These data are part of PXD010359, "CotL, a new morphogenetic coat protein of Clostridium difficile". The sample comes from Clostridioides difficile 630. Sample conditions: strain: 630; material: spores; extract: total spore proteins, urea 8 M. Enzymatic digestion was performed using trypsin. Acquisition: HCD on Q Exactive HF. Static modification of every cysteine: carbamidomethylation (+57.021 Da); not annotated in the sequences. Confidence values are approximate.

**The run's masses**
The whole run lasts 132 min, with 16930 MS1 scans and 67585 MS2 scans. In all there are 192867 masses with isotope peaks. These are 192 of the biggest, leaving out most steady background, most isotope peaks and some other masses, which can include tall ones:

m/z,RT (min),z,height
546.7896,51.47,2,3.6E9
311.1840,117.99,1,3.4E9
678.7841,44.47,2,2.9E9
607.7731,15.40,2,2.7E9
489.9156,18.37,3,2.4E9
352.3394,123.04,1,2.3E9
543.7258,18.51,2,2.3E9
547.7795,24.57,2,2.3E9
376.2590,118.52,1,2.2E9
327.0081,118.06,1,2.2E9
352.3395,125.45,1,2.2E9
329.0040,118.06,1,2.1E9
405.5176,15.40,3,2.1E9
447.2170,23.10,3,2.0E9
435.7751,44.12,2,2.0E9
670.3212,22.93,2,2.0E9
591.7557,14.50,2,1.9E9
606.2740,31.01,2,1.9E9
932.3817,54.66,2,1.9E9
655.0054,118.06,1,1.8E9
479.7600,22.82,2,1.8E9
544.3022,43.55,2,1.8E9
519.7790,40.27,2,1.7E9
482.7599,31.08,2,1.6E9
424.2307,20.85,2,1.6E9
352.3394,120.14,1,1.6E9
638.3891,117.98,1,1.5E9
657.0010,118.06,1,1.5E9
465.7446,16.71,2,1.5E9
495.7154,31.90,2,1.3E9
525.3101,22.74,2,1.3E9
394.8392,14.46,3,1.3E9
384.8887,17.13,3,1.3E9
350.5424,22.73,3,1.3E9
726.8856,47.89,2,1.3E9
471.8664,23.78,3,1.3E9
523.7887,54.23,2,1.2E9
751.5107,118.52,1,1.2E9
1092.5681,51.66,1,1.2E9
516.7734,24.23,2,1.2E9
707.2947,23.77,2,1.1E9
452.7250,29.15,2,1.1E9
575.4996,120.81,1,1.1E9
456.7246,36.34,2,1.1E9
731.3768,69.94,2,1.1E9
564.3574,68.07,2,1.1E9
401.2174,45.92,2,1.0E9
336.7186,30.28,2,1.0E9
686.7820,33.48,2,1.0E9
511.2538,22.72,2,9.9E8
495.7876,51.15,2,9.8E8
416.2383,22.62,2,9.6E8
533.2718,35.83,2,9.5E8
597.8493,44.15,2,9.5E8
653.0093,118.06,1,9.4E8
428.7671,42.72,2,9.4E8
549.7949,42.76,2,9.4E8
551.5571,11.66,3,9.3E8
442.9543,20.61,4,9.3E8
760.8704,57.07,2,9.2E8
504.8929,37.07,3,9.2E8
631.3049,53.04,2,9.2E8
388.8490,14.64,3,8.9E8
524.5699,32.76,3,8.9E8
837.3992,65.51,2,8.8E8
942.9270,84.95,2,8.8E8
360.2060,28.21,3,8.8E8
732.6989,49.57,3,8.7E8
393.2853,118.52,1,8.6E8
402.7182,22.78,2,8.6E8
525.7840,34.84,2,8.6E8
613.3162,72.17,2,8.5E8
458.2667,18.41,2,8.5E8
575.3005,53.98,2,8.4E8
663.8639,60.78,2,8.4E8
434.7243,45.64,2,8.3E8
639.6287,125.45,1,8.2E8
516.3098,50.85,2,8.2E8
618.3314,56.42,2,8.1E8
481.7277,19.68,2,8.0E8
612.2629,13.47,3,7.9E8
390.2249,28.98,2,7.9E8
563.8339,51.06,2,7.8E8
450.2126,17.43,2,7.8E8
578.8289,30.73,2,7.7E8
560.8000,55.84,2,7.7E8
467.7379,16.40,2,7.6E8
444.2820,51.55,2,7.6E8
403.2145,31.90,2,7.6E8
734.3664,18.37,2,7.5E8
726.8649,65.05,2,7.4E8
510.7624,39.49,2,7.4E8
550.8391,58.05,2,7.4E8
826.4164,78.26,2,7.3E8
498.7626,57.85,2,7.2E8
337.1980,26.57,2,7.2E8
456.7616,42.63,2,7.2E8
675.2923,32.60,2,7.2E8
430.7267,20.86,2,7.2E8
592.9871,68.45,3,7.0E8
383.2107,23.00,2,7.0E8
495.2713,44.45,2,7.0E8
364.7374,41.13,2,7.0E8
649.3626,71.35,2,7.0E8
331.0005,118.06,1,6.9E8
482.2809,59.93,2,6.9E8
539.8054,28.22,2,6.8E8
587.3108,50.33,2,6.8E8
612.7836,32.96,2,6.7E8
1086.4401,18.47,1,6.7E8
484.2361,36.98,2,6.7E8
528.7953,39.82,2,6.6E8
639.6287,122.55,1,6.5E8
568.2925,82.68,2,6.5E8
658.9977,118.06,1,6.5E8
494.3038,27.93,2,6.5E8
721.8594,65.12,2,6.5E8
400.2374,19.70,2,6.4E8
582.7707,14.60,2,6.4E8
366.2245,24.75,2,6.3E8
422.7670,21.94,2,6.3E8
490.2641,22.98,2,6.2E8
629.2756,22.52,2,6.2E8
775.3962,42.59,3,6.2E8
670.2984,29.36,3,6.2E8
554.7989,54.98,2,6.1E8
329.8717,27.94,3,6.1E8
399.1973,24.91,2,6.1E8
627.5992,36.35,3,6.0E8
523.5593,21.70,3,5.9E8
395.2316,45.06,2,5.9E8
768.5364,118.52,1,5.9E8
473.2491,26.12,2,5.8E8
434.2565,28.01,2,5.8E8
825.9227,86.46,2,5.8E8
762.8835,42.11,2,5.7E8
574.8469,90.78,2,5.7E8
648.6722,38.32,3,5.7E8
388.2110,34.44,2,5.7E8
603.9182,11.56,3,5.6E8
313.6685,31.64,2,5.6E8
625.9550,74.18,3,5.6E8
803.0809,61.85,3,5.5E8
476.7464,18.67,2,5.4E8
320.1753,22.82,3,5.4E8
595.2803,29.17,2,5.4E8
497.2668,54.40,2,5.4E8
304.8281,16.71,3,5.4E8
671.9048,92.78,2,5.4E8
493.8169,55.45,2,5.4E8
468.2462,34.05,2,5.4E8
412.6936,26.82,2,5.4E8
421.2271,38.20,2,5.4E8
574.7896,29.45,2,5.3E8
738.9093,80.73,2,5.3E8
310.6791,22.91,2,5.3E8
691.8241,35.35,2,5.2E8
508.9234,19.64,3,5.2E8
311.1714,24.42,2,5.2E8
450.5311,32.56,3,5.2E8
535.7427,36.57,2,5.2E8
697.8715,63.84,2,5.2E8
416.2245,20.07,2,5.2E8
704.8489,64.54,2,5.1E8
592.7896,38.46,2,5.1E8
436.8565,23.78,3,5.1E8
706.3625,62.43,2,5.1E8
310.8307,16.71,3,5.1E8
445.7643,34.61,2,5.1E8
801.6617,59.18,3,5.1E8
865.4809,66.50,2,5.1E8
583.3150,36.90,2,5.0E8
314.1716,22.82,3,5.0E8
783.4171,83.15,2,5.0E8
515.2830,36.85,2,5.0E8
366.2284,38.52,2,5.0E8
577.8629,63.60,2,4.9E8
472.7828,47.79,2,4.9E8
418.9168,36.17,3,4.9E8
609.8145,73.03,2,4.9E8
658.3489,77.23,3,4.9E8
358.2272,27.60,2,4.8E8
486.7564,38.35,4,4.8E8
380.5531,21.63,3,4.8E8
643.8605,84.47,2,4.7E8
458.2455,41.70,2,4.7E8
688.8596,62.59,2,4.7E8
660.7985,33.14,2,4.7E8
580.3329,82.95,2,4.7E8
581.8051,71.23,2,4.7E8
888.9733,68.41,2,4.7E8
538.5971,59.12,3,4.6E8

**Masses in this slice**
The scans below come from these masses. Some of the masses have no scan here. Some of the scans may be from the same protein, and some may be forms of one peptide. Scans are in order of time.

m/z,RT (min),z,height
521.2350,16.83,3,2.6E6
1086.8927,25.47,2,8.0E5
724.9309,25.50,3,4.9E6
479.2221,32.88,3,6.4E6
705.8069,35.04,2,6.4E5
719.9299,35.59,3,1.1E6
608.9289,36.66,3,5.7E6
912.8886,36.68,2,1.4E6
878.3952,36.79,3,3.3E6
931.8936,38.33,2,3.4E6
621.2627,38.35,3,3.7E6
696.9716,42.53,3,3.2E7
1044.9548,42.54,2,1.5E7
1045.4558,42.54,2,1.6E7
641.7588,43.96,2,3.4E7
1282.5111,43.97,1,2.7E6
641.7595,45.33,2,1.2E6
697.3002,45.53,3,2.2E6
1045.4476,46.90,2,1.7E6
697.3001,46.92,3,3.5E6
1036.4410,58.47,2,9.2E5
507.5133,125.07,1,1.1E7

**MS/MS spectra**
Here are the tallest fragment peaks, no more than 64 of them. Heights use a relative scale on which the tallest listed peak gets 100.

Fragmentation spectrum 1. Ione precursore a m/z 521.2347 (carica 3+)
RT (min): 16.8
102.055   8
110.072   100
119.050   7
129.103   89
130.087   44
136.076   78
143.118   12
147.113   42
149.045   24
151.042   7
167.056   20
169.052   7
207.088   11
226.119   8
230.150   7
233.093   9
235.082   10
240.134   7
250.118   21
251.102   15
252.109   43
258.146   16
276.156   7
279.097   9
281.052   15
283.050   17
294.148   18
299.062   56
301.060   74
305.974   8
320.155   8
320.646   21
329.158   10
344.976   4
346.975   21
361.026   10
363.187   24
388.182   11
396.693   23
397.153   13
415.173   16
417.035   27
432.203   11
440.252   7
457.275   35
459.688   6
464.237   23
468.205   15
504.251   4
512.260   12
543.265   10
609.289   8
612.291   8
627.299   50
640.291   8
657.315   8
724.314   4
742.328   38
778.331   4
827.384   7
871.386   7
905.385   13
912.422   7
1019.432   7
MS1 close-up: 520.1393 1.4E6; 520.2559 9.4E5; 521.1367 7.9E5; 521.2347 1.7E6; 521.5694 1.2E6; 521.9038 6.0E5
Suggested sequence: HNYKNYDYTSEK, 99%
Matched peaks:
  102.055 immonium E
  110.072 immonium H
  129.103 y1-H2O
  130.087 y1-NH3
  136.076 immonium Y
  147.113 y1
  235.082 b2-NH3
  251.102 internal YD-CO
  252.109 b2
  258.146 y2-H2O
  276.156 y2
  279.097 internal YD
  320.155 b5-H2O++
  320.646 b5-NH3++
  329.158 b5++
  363.187 y3
  415.173 b3
  459.688 b7-NH3++
  464.237 y4
  468.205 b7++
  543.265 b4
  609.289 y5-H2O
  627.299 y5
  640.291 b5-NH3
  657.315 b5
  724.314 y6-H2O
  742.328 y6
  905.385 y7
  1019.432 y8

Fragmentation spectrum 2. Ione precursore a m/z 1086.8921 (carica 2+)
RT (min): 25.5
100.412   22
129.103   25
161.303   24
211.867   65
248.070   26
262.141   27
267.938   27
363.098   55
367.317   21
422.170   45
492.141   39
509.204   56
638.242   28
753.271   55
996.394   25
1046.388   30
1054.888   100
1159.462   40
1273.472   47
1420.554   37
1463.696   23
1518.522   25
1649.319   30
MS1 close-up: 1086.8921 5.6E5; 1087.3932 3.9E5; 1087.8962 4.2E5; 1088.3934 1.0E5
Suggested sequence: SCDEM(ox)NFNYDKDESCDK, 99%
Matched peaks:
  129.103 y1-H2O
  248.070 b2
  262.141 y2
  363.098 b3
  422.170 y3
  492.141 b4
  509.204 y4
  638.242 y5
  753.271 y6
  996.394 y8
  1054.888 precursor-CH4SO++
  1159.462 y9
  1420.554 y11
  1518.522 b12-NH3

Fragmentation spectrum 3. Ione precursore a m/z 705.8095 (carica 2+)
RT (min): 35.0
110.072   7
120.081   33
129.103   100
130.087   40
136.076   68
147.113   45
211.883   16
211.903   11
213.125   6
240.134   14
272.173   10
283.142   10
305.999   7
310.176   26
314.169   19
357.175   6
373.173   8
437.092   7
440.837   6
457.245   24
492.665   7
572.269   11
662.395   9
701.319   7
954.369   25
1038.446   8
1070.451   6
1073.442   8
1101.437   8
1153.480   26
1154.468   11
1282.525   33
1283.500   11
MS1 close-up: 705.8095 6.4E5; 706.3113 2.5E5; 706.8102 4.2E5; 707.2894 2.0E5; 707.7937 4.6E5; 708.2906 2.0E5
Suggested sequence: KEDSSYEDFYK, 99%
Matched peaks:
  120.081 immonium F
  129.103 y1-H2O
  130.087 y1-NH3
  136.076 immonium Y
  147.113 y1
  240.134 b2-H2O
  310.176 y2
  373.173 b3
  457.245 y3
  572.269 y4
  701.319 y5
  954.369 b8
  1038.446 y8
  1073.442 a9
  1101.437 b9
  1153.480 y9

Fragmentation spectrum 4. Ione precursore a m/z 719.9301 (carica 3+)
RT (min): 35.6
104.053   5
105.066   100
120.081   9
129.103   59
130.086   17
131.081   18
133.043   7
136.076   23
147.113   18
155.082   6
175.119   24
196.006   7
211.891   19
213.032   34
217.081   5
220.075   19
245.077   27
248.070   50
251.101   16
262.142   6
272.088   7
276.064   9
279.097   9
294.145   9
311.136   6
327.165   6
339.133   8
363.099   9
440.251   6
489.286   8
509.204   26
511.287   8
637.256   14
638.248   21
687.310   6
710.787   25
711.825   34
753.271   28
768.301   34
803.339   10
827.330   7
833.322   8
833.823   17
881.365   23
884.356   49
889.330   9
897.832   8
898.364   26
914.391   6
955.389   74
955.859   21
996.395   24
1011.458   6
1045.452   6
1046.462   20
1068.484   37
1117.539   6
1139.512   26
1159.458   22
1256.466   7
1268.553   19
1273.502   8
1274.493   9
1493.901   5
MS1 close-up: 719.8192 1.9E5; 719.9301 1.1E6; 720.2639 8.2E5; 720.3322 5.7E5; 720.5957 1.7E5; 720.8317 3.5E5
Against scan 2, this peptide measures about 15.00 Da lighter. Recurring here: that scan's b2, b3, y2, y4, y5, y6, y8 and y9.
Suggested sequence: SCDEMN(deam)FNYDKDESCDK, 98%
Matched peaks:
  104.053 immonium M
  120.081 immonium F
  129.103 y1-H2O
  130.086 y1-NH3
  133.043 immonium C(cam)
  136.076 immonium Y
  147.113 y1
  220.075 a2
  248.070 b2
  262.142 y2
  363.099 b3
  509.204 y4
  637.256 y10++
  638.248 y5
  710.787 y11++
  753.271 y6
  768.301 y12++
  833.823 y13++
  881.365 y7
  889.330 y14-H2O++
  955.859 y15++
  996.395 y8
  1159.458 y9
  1256.466 y10-NH3
  1273.502 y10

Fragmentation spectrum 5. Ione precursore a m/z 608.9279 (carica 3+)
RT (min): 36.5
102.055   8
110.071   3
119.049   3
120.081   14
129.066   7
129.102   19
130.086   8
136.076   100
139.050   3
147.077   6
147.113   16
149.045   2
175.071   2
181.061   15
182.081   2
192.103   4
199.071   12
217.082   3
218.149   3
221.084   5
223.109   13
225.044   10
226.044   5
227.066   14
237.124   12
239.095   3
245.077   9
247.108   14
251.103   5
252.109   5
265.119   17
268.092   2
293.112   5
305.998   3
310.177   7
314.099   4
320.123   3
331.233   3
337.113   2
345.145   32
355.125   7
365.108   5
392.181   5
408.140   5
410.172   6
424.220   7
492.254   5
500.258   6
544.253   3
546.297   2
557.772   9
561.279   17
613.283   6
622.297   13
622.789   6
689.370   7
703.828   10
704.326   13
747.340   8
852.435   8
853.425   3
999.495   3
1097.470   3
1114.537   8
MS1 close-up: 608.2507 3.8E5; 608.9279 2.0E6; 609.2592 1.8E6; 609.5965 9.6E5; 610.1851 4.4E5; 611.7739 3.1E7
Suggested sequence: EDSSYEDFYKHNYK, 99%
Matched peaks:
  102.055 a1
  110.071 immonium H
  120.081 immonium F
  129.102 y1-H2O
  130.086 y1-NH3
  136.076 immonium Y
  147.077 y2-NH3++
  147.113 y1
  175.071 internal SS
  217.082 a2
  223.109 internal SY-CO
  227.066 b2-H2O
  245.077 b2
  251.103 internal SY
  252.109 internal HN
  265.119 internal YE-CO
  293.112 internal YE
  310.177 y2
  314.099 b3-H2O
  408.140 internal YED
  424.220 y3
  500.258 y7++
  544.253 y4-NH3
  557.772 y8++
  561.279 y4
  613.283 y9-H2O++
  622.297 y9++
  689.370 y5
  703.828 y10++
  704.326 y10++ 13C
  747.340 y11++
  852.435 y6
  999.495 y7
  1114.537 y8

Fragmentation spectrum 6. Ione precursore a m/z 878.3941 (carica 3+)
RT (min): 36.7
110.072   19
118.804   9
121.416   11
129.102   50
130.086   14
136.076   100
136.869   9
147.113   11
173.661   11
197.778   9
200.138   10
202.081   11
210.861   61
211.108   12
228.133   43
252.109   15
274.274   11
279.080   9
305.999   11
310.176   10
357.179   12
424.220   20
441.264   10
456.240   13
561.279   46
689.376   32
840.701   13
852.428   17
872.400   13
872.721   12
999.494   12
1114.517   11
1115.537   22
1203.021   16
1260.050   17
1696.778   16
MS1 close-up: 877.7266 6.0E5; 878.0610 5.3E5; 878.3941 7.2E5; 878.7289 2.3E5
Suggested sequence: INSSYNKEDSSYEDFYKHNYK via the M+2 peak, 50%; else INSSYDKEDSSYEDFYKHNYK via the M+1 peak, 30%; else INSSYN(deam)KEDSSYEDFYKHNYK via the M+1 peak, 10%
Matched peaks under the best match:
  110.072 immonium H
  129.102 y1-H2O
  130.086 y1-NH3
  136.076 immonium Y
  147.113 y1
  200.138 a2
  202.081 internal NS
  211.108 b2-NH3
  228.133 b2
  252.109 internal HN
  310.176 y2
  424.220 y3
  561.279 y4
  689.376 y5
  852.428 y6
  999.494 y7
  1114.517 y8

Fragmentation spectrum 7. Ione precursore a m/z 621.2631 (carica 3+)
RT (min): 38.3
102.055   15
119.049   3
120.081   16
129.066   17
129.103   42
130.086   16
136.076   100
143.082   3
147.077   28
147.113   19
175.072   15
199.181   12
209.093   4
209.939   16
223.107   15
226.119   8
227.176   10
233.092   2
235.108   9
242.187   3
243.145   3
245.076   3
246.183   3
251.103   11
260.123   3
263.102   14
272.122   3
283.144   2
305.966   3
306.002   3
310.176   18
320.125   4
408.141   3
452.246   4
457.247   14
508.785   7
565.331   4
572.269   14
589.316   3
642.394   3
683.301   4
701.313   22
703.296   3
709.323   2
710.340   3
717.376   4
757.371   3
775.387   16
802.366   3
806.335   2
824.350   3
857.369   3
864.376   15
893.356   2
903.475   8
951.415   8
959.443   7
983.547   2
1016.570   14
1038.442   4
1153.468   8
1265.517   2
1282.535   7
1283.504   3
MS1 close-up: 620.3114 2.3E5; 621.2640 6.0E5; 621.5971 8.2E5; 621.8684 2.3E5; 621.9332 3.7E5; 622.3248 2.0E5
Compared with scan 3, the neutral mass is about 451.16 Da heavier. Shared peaks include scan 3's y1, y2, y3, y4, y5, y8 and y9. Moved by the same mass: scan 3's b3 to 824.350 (b7 here).
Suggested sequence: SSYNKEDSSYEDFYK, 99%
Matched peaks:
  102.055 immonium E
  120.081 immonium F
  129.103 y1-H2O
  130.086 y1-NH3
  136.076 immonium Y
  147.077 a2
  147.113 y1
  175.072 b2
  223.107 internal SY-CO
  233.092 internal SY-H2O
  235.108 internal DF-CO
  243.145 internal NK
  245.076 internal ED
  251.103 internal SY
  263.102 internal DF
  310.176 y2
  320.125 b3-H2O
  408.141 internal YED
  457.247 y3
  572.269 y4
  683.301 y5-H2O
  701.313 y5
  709.323 b6
  806.335 b7-H2O
  824.350 b7
  864.376 y6
  893.356 b8-H2O
  951.415 y7
  1038.442 y8
  1153.468 y9
  1282.535 y10

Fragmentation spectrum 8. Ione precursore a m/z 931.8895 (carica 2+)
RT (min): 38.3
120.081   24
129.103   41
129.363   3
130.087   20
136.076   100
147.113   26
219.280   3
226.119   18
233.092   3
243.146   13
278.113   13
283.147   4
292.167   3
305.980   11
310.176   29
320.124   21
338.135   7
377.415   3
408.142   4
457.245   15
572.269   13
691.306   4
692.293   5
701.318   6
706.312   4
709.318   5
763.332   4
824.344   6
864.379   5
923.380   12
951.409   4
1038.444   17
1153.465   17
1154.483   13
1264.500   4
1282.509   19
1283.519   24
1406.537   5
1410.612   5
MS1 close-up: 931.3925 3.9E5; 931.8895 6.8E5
Relative to scan 3, this peptide measures about 452.16 Da heavier. The peaks in common include that scan's y1, y2, y3, y4, y5, y8 and y9. Shifted by that mass: that scan's b8 to 1406.537 (b12 here).
Suggested sequence: SSYDKEDSSYEDFYK, 90%
Matched peaks:
  120.081 immonium F
  129.103 y1-H2O
  130.087 y1-NH3
  136.076 immonium Y
  147.113 y1
  292.167 y2-H2O
  310.176 y2
  320.124 b3-H2O
  338.135 b3
  408.142 internal YED
  457.245 y3
  572.269 y4
  692.293 b6-H2O
  701.318 y5
  763.332 y12++
  864.379 y6
  923.380 precursor-NH3++
  951.409 y7
  1038.444 y8
  1153.465 y9
  1264.500 y10-H2O
  1282.509 y10
  1283.519 y10 13C
  1406.537 b12
  1410.612 y11

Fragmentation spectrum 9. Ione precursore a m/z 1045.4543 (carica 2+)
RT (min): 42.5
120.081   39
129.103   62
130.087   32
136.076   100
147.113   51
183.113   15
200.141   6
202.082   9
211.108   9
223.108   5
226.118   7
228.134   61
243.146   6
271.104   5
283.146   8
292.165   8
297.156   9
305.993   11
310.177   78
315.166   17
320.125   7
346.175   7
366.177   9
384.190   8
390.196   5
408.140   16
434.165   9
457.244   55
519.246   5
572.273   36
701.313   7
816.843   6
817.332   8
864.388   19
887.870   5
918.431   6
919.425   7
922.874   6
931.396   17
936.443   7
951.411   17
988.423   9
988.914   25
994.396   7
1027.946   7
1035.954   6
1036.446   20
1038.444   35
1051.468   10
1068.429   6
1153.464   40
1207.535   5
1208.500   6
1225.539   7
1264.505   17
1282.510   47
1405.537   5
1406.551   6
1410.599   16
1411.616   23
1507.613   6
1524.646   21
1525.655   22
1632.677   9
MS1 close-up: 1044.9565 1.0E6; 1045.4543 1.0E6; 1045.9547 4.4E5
Suggested sequence: INSSYNKEDSSYEDFYK via the M+1 peak, 90%
Matched peaks:
  120.081 immonium F
  129.103 y1-H2O
  130.087 y1-NH3
  136.076 immonium Y
  147.113 y1
  200.141 a2
  202.082 internal NS
  211.108 b2-NH3
  228.134 b2
  243.146 internal NK
  292.165 y2-H2O
  297.156 b3-H2O
  310.177 y2
  315.166 b3
  384.190 b4-H2O
  408.140 internal YED
  457.244 y3
  572.273 y4
  701.313 y5
  816.843 b14++
  864.388 y6
  887.870 y14++
  918.431 b8-H2O
  919.425 b8-NH3
  922.874 y15-NH3++
  931.396 y15++
  936.443 b8
  951.411 y7
  988.423 y16++
  1035.954 precursor-H2O++
  1036.446 precursor-NH3++
  1038.444 y8
  1051.468 b9
  1153.464 y9
  1207.535 b11-H2O
  1208.500 b11-NH3
  1225.539 b11
  1264.505 y10-H2O
  1282.510 y10
  1410.599 y11
  1507.613 y12-NH3
  1524.646 y12
  1525.655 y12 13C
  1632.677 b14

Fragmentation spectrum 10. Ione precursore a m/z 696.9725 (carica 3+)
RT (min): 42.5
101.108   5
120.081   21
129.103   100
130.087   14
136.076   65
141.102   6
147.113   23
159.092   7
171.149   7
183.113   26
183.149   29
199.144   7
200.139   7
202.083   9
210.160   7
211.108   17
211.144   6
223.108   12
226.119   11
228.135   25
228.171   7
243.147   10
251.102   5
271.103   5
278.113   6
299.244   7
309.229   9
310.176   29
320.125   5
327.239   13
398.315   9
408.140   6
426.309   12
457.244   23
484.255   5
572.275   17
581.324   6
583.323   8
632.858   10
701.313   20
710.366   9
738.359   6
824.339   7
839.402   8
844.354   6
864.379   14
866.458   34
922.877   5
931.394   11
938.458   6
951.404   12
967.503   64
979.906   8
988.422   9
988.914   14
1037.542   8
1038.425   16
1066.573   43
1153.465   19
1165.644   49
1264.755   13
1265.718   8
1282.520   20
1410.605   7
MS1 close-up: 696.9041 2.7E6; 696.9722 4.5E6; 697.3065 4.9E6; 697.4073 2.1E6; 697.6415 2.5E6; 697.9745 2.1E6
Compared with scan 7, this peptide measures about 227.13 Da heavier. Shared peaks include that scan's y3, y4, y5, y6, y7, y8, y9 and y10.
Suggested sequence: INSSYNKEDSSYEDFYK, 99%
Matched peaks:
  101.108 immonium K
  120.081 immonium F
  129.103 y1-H2O
  130.087 y1-NH3
  136.076 immonium Y
  147.113 y1
  200.139 a2
  211.108 b2-NH3
  228.135 b2
  310.176 y2
  408.140 internal YED
  457.244 y3
  572.275 y4
  701.313 y5
  844.354 y13++
  864.379 y6
  922.877 y15-NH3++
  931.394 y15++
  951.404 y7
  979.906 y16-NH3++
  988.422 y16++
  1038.425 y8
  1153.465 y9
  1282.520 y10
  1410.605 y11
Another precursor seems to contribute: KVVVTGVEMFRK/2 at m/z 696.90, with b2 228.171, b3 327.239, b4 426.309, y4 581.324, y5 710.366, y7 866.458, y8 967.503, y9 1066.573, y10 1165.644

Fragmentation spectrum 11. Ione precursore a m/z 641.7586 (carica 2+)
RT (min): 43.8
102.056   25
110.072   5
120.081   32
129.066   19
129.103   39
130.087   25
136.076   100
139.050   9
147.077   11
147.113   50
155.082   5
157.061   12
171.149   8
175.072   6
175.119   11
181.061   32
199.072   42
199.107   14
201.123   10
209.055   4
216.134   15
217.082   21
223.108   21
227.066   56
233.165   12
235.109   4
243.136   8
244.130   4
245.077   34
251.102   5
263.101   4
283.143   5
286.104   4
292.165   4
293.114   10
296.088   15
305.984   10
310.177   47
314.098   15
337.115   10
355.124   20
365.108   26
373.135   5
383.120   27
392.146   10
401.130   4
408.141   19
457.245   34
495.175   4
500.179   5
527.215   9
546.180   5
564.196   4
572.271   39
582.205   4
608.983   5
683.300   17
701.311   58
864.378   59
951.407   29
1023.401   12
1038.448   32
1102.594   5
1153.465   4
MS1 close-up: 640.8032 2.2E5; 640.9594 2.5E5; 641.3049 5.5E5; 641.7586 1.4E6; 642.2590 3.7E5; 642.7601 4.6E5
Against scan 3, the neutral mass is about 128.10 Da lighter. Recurring here: that scan's y1, y2, y3, y4, y5, y8 and y9. Shifted by that mass: that scan's b3 to 245.077 (b2 here).
Suggested sequence: EDSSYEDFYK, 99%
Matched peaks:
  102.056 a1
  120.081 immonium F
  129.103 y1-H2O
  130.087 y1-NH3
  136.076 immonium Y
  147.077 internal SS-CO
  147.113 y1
  157.061 internal SS-H2O
  175.072 internal SS
  217.082 a2
  223.108 internal SY-CO
  227.066 b2-H2O
  235.109 internal DF-CO
  245.077 b2
  251.102 internal SY
  263.101 internal DF
  292.165 y2-H2O
  293.114 internal YE
  310.177 y2
  314.098 b3-H2O
  392.146 internal EDF
  401.130 b4-H2O
  408.141 internal YED
  457.245 y3
  495.175 internal SYED
  564.196 b5-H2O
  572.271 y4
  582.205 b5
  683.300 y5-H2O
  701.311 y5
  864.378 y6
  951.407 y7
  1038.448 y8
  1153.465 y9

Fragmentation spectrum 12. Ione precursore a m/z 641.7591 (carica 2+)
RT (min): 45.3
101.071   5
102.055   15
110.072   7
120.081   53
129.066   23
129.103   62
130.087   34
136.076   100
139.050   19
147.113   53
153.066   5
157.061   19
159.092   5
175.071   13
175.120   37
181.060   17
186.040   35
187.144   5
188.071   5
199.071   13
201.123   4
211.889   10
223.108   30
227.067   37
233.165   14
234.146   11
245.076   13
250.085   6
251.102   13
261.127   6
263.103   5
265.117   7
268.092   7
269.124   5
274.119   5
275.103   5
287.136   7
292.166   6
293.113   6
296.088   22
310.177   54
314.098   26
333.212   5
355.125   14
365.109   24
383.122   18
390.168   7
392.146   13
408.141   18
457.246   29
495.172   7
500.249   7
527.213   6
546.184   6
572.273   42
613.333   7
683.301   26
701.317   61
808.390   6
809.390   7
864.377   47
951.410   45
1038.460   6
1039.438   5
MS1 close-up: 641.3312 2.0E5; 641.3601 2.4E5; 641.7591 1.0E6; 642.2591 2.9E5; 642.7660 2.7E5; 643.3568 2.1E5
Same precursor as scan 11, but 2 min later. Shared peaks include scan 11's b2, y1, y2, y3, y4, y5, y6 and y7.
Suggested sequence: EDSSYEDFYK, 99%
Matched peaks:
  102.055 a1
  120.081 immonium F
  129.103 y1-H2O
  130.087 y1-NH3
  136.076 immonium Y
  147.113 y1
  157.061 internal SS-H2O
  175.071 internal SS
  223.108 internal SY-CO
  227.067 b2-H2O
  245.076 b2
  251.102 internal SY
  263.103 internal DF
  265.117 internal YE-CO
  275.103 internal YE-H2O
  292.166 y2-H2O
  293.113 internal YE
  310.177 y2
  314.098 b3-H2O
  392.146 internal EDF
  408.141 internal YED
  457.246 y3
  495.172 internal SYED
  572.273 y4
  683.301 y5-H2O
  701.317 y5
  864.377 y6
  951.410 y7

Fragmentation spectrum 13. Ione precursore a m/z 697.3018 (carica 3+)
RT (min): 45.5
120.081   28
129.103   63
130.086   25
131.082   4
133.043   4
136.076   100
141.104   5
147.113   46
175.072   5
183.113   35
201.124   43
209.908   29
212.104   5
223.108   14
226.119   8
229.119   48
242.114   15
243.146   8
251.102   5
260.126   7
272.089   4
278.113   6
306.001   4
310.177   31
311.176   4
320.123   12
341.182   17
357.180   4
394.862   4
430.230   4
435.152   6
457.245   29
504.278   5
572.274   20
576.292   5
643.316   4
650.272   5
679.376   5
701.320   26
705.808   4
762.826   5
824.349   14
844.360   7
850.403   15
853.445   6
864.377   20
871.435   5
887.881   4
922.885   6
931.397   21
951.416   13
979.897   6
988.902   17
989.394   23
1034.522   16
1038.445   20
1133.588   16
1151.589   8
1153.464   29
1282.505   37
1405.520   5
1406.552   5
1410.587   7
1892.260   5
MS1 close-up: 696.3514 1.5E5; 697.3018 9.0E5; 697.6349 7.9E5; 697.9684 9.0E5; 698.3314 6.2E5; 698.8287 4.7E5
Suggested sequence: INSSYNKEDSSYEDFYK via the M+1 peak, 65%; else INSSYDKEDSSYEDFYK, 20%; else something else, 15%
Matched peaks under the best match:
  120.081 immonium F
  129.103 y1-H2O
  130.086 y1-NH3
  136.076 immonium Y
  147.113 y1
  175.072 internal SS
  223.108 internal SY-CO
  243.146 internal NK
  251.102 internal SY
  278.113 internal YN
  310.177 y2
  457.245 y3
  572.274 y4
  701.320 y5
  705.808 y11++
  762.826 y12++
  844.360 y13++
  864.377 y6
  887.881 y14++
  922.885 y15-NH3++
  931.397 y15++
  951.416 y7
  979.897 y16-NH3++
  1038.445 y8
  1153.464 y9
  1282.505 y10
  1410.587 y11

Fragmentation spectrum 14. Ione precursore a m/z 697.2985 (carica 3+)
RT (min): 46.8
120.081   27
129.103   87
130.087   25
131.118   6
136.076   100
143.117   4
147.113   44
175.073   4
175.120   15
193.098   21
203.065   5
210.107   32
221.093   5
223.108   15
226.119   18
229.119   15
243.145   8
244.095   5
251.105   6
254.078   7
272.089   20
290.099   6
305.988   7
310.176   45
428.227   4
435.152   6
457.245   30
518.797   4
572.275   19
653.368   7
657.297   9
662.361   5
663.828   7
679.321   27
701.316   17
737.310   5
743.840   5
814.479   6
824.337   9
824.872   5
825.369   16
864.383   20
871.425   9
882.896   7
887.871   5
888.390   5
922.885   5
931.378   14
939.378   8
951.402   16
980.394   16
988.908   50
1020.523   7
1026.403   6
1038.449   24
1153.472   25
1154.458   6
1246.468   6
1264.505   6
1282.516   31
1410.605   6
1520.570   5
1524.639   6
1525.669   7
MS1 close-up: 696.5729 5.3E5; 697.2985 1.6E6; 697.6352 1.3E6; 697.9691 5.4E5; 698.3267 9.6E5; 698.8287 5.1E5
Against scan 8, the neutral mass is about 227.11 Da heavier. Shared peaks include scan 8's y4, y5, y6, y7, y8, y9, y10 and y11.
Suggested sequence: INSSYDKEDSSYEDFYK, 99%
Matched peaks:
  120.081 immonium F
  129.103 y1-H2O
  130.087 y1-NH3
  136.076 immonium Y
  147.113 y1
  175.073 internal SS
  203.065 internal DS
  223.108 internal SY-CO
  251.105 internal SY
  272.089 internal DSS-H2O
  290.099 internal DSS
  310.176 y2
  457.245 y3
  572.275 y4
  701.316 y5
  864.383 y6
  922.885 y15-H2O++
  951.402 y7
  980.394 y16-NH3++
  988.908 y16++
  1038.449 y8
  1153.472 y9
  1264.505 y10-H2O
  1282.516 y10
  1410.605 y11

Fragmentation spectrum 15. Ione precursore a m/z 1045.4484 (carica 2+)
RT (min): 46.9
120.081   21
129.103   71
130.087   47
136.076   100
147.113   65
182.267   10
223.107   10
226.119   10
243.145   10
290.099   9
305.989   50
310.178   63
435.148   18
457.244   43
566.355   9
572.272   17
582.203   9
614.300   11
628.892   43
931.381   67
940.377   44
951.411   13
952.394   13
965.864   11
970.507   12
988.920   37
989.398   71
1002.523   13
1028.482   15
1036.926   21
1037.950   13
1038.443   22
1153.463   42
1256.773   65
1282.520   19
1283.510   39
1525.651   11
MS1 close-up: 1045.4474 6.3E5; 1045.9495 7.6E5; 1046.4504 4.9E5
The same neutral mass as scan 14, in a different charge state and at about the same time. The peaks in common include that scan's y2, y3, y4, y7, y8, y9, y10 and y16++.
Suggested sequence: INSSYDKEDSSYEDFYK, 99%
Matched peaks:
  120.081 immonium F
  129.103 y1-H2O
  130.087 y1-NH3
  136.076 immonium Y
  147.113 y1
  290.099 internal DSS
  310.178 y2
  457.244 y3
  572.272 y4
  951.411 y7
  988.920 y16++
  1036.926 precursor-NH3++
  1038.443 y8
  1153.463 y9
  1282.520 y10
  1525.651 y12

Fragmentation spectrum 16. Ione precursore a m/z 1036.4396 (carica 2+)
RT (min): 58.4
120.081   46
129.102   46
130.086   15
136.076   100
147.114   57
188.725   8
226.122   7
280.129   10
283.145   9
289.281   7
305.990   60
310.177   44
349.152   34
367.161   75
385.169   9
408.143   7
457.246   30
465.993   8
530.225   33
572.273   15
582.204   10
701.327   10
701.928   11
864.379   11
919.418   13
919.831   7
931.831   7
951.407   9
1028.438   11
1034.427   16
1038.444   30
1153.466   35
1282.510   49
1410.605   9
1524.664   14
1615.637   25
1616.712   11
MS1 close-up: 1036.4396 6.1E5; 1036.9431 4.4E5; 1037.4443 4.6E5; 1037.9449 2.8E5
Compared with scan 10, the neutral mass is about 17.03 Da lighter. The peaks in common include that scan's y4, y5, y6, y7, y8, y9, y10 and y11.
Suggested sequence: IN(-nh3)SSYNKEDSSYEDFYK, 70%; else something else, 30%
Matched peaks:
  120.081 immonium F
  129.102 y1-H2O
  130.086 y1-NH3
  136.076 immonium Y
  147.114 y1
  280.129 b3-H2O
  310.177 y2
  367.161 b4-H2O
  385.169 b4
  408.143 internal YED
  457.246 y3
  530.225 b5-H2O
  572.273 y4
  701.327 y5
  864.379 y6
  919.418 b8
  951.407 y7
  1034.427 b9
  1038.444 y8
  1153.466 y9
  1282.510 y10
  1410.605 y11
  1524.664 y12
  1615.637 b14

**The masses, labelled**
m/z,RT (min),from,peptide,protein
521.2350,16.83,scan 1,HNYKNYDYTSEK,cotE
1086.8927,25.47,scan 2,SCDEM(ox)NFNYDKDESCDK,cotE
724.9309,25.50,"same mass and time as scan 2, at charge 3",SCDEM(ox)NFNYDKDESCDK,cotE
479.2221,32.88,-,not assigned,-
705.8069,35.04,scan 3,KEDSSYEDFYK,cotE
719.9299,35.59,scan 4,SCDEMN(deam)FNYDKDESCDK,cotE
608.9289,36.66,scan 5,EDSSYEDFYKHNYK,cotE
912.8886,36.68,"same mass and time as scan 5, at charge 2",EDSSYEDFYKHNYK,cotE
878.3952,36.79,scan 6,INSSYNKEDSSYEDFYKHNYK via the M+2 peak (only a guess),"cotE, if the peptide is right"
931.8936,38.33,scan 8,SSYDKEDSSYEDFYK,cotE (or a close relative)
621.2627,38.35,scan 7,SSYNKEDSSYEDFYK,cotE
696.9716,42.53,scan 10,INSSYNKEDSSYEDFYK,cotE
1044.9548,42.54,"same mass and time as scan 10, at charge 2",INSSYNKEDSSYEDFYK,cotE
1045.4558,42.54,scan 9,INSSYNKEDSSYEDFYK via the M+1 peak,cotE
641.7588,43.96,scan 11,EDSSYEDFYK,cotE
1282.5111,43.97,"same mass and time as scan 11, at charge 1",EDSSYEDFYK,cotE
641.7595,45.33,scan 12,EDSSYEDFYK,cotE
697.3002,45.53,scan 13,INSSYNKEDSSYEDFYK via the M+1 peak (uncertain),"cotE, if the peptide is right"
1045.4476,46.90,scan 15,INSSYDKEDSSYEDFYK,cotE (or a close relative)
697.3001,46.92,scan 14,INSSYDKEDSSYEDFYK,cotE (or a close relative)
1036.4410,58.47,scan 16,IN(-nh3)SSYNKEDSSYEDFYK (uncertain),"cotE, if the peptide is right"
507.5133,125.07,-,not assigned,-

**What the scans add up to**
- Scans 1, 2, 3, 4, 5, 7, 8, 9, 10, 11, 12, 14 and 15: 9 peptides of Peroxiredoxin (cotE, Q18BV5). These scans cover residues 297-342 of its 712 residues. 2 of the peptides could also come from a close relative. Scans 6, 13 and 16 may belong here too.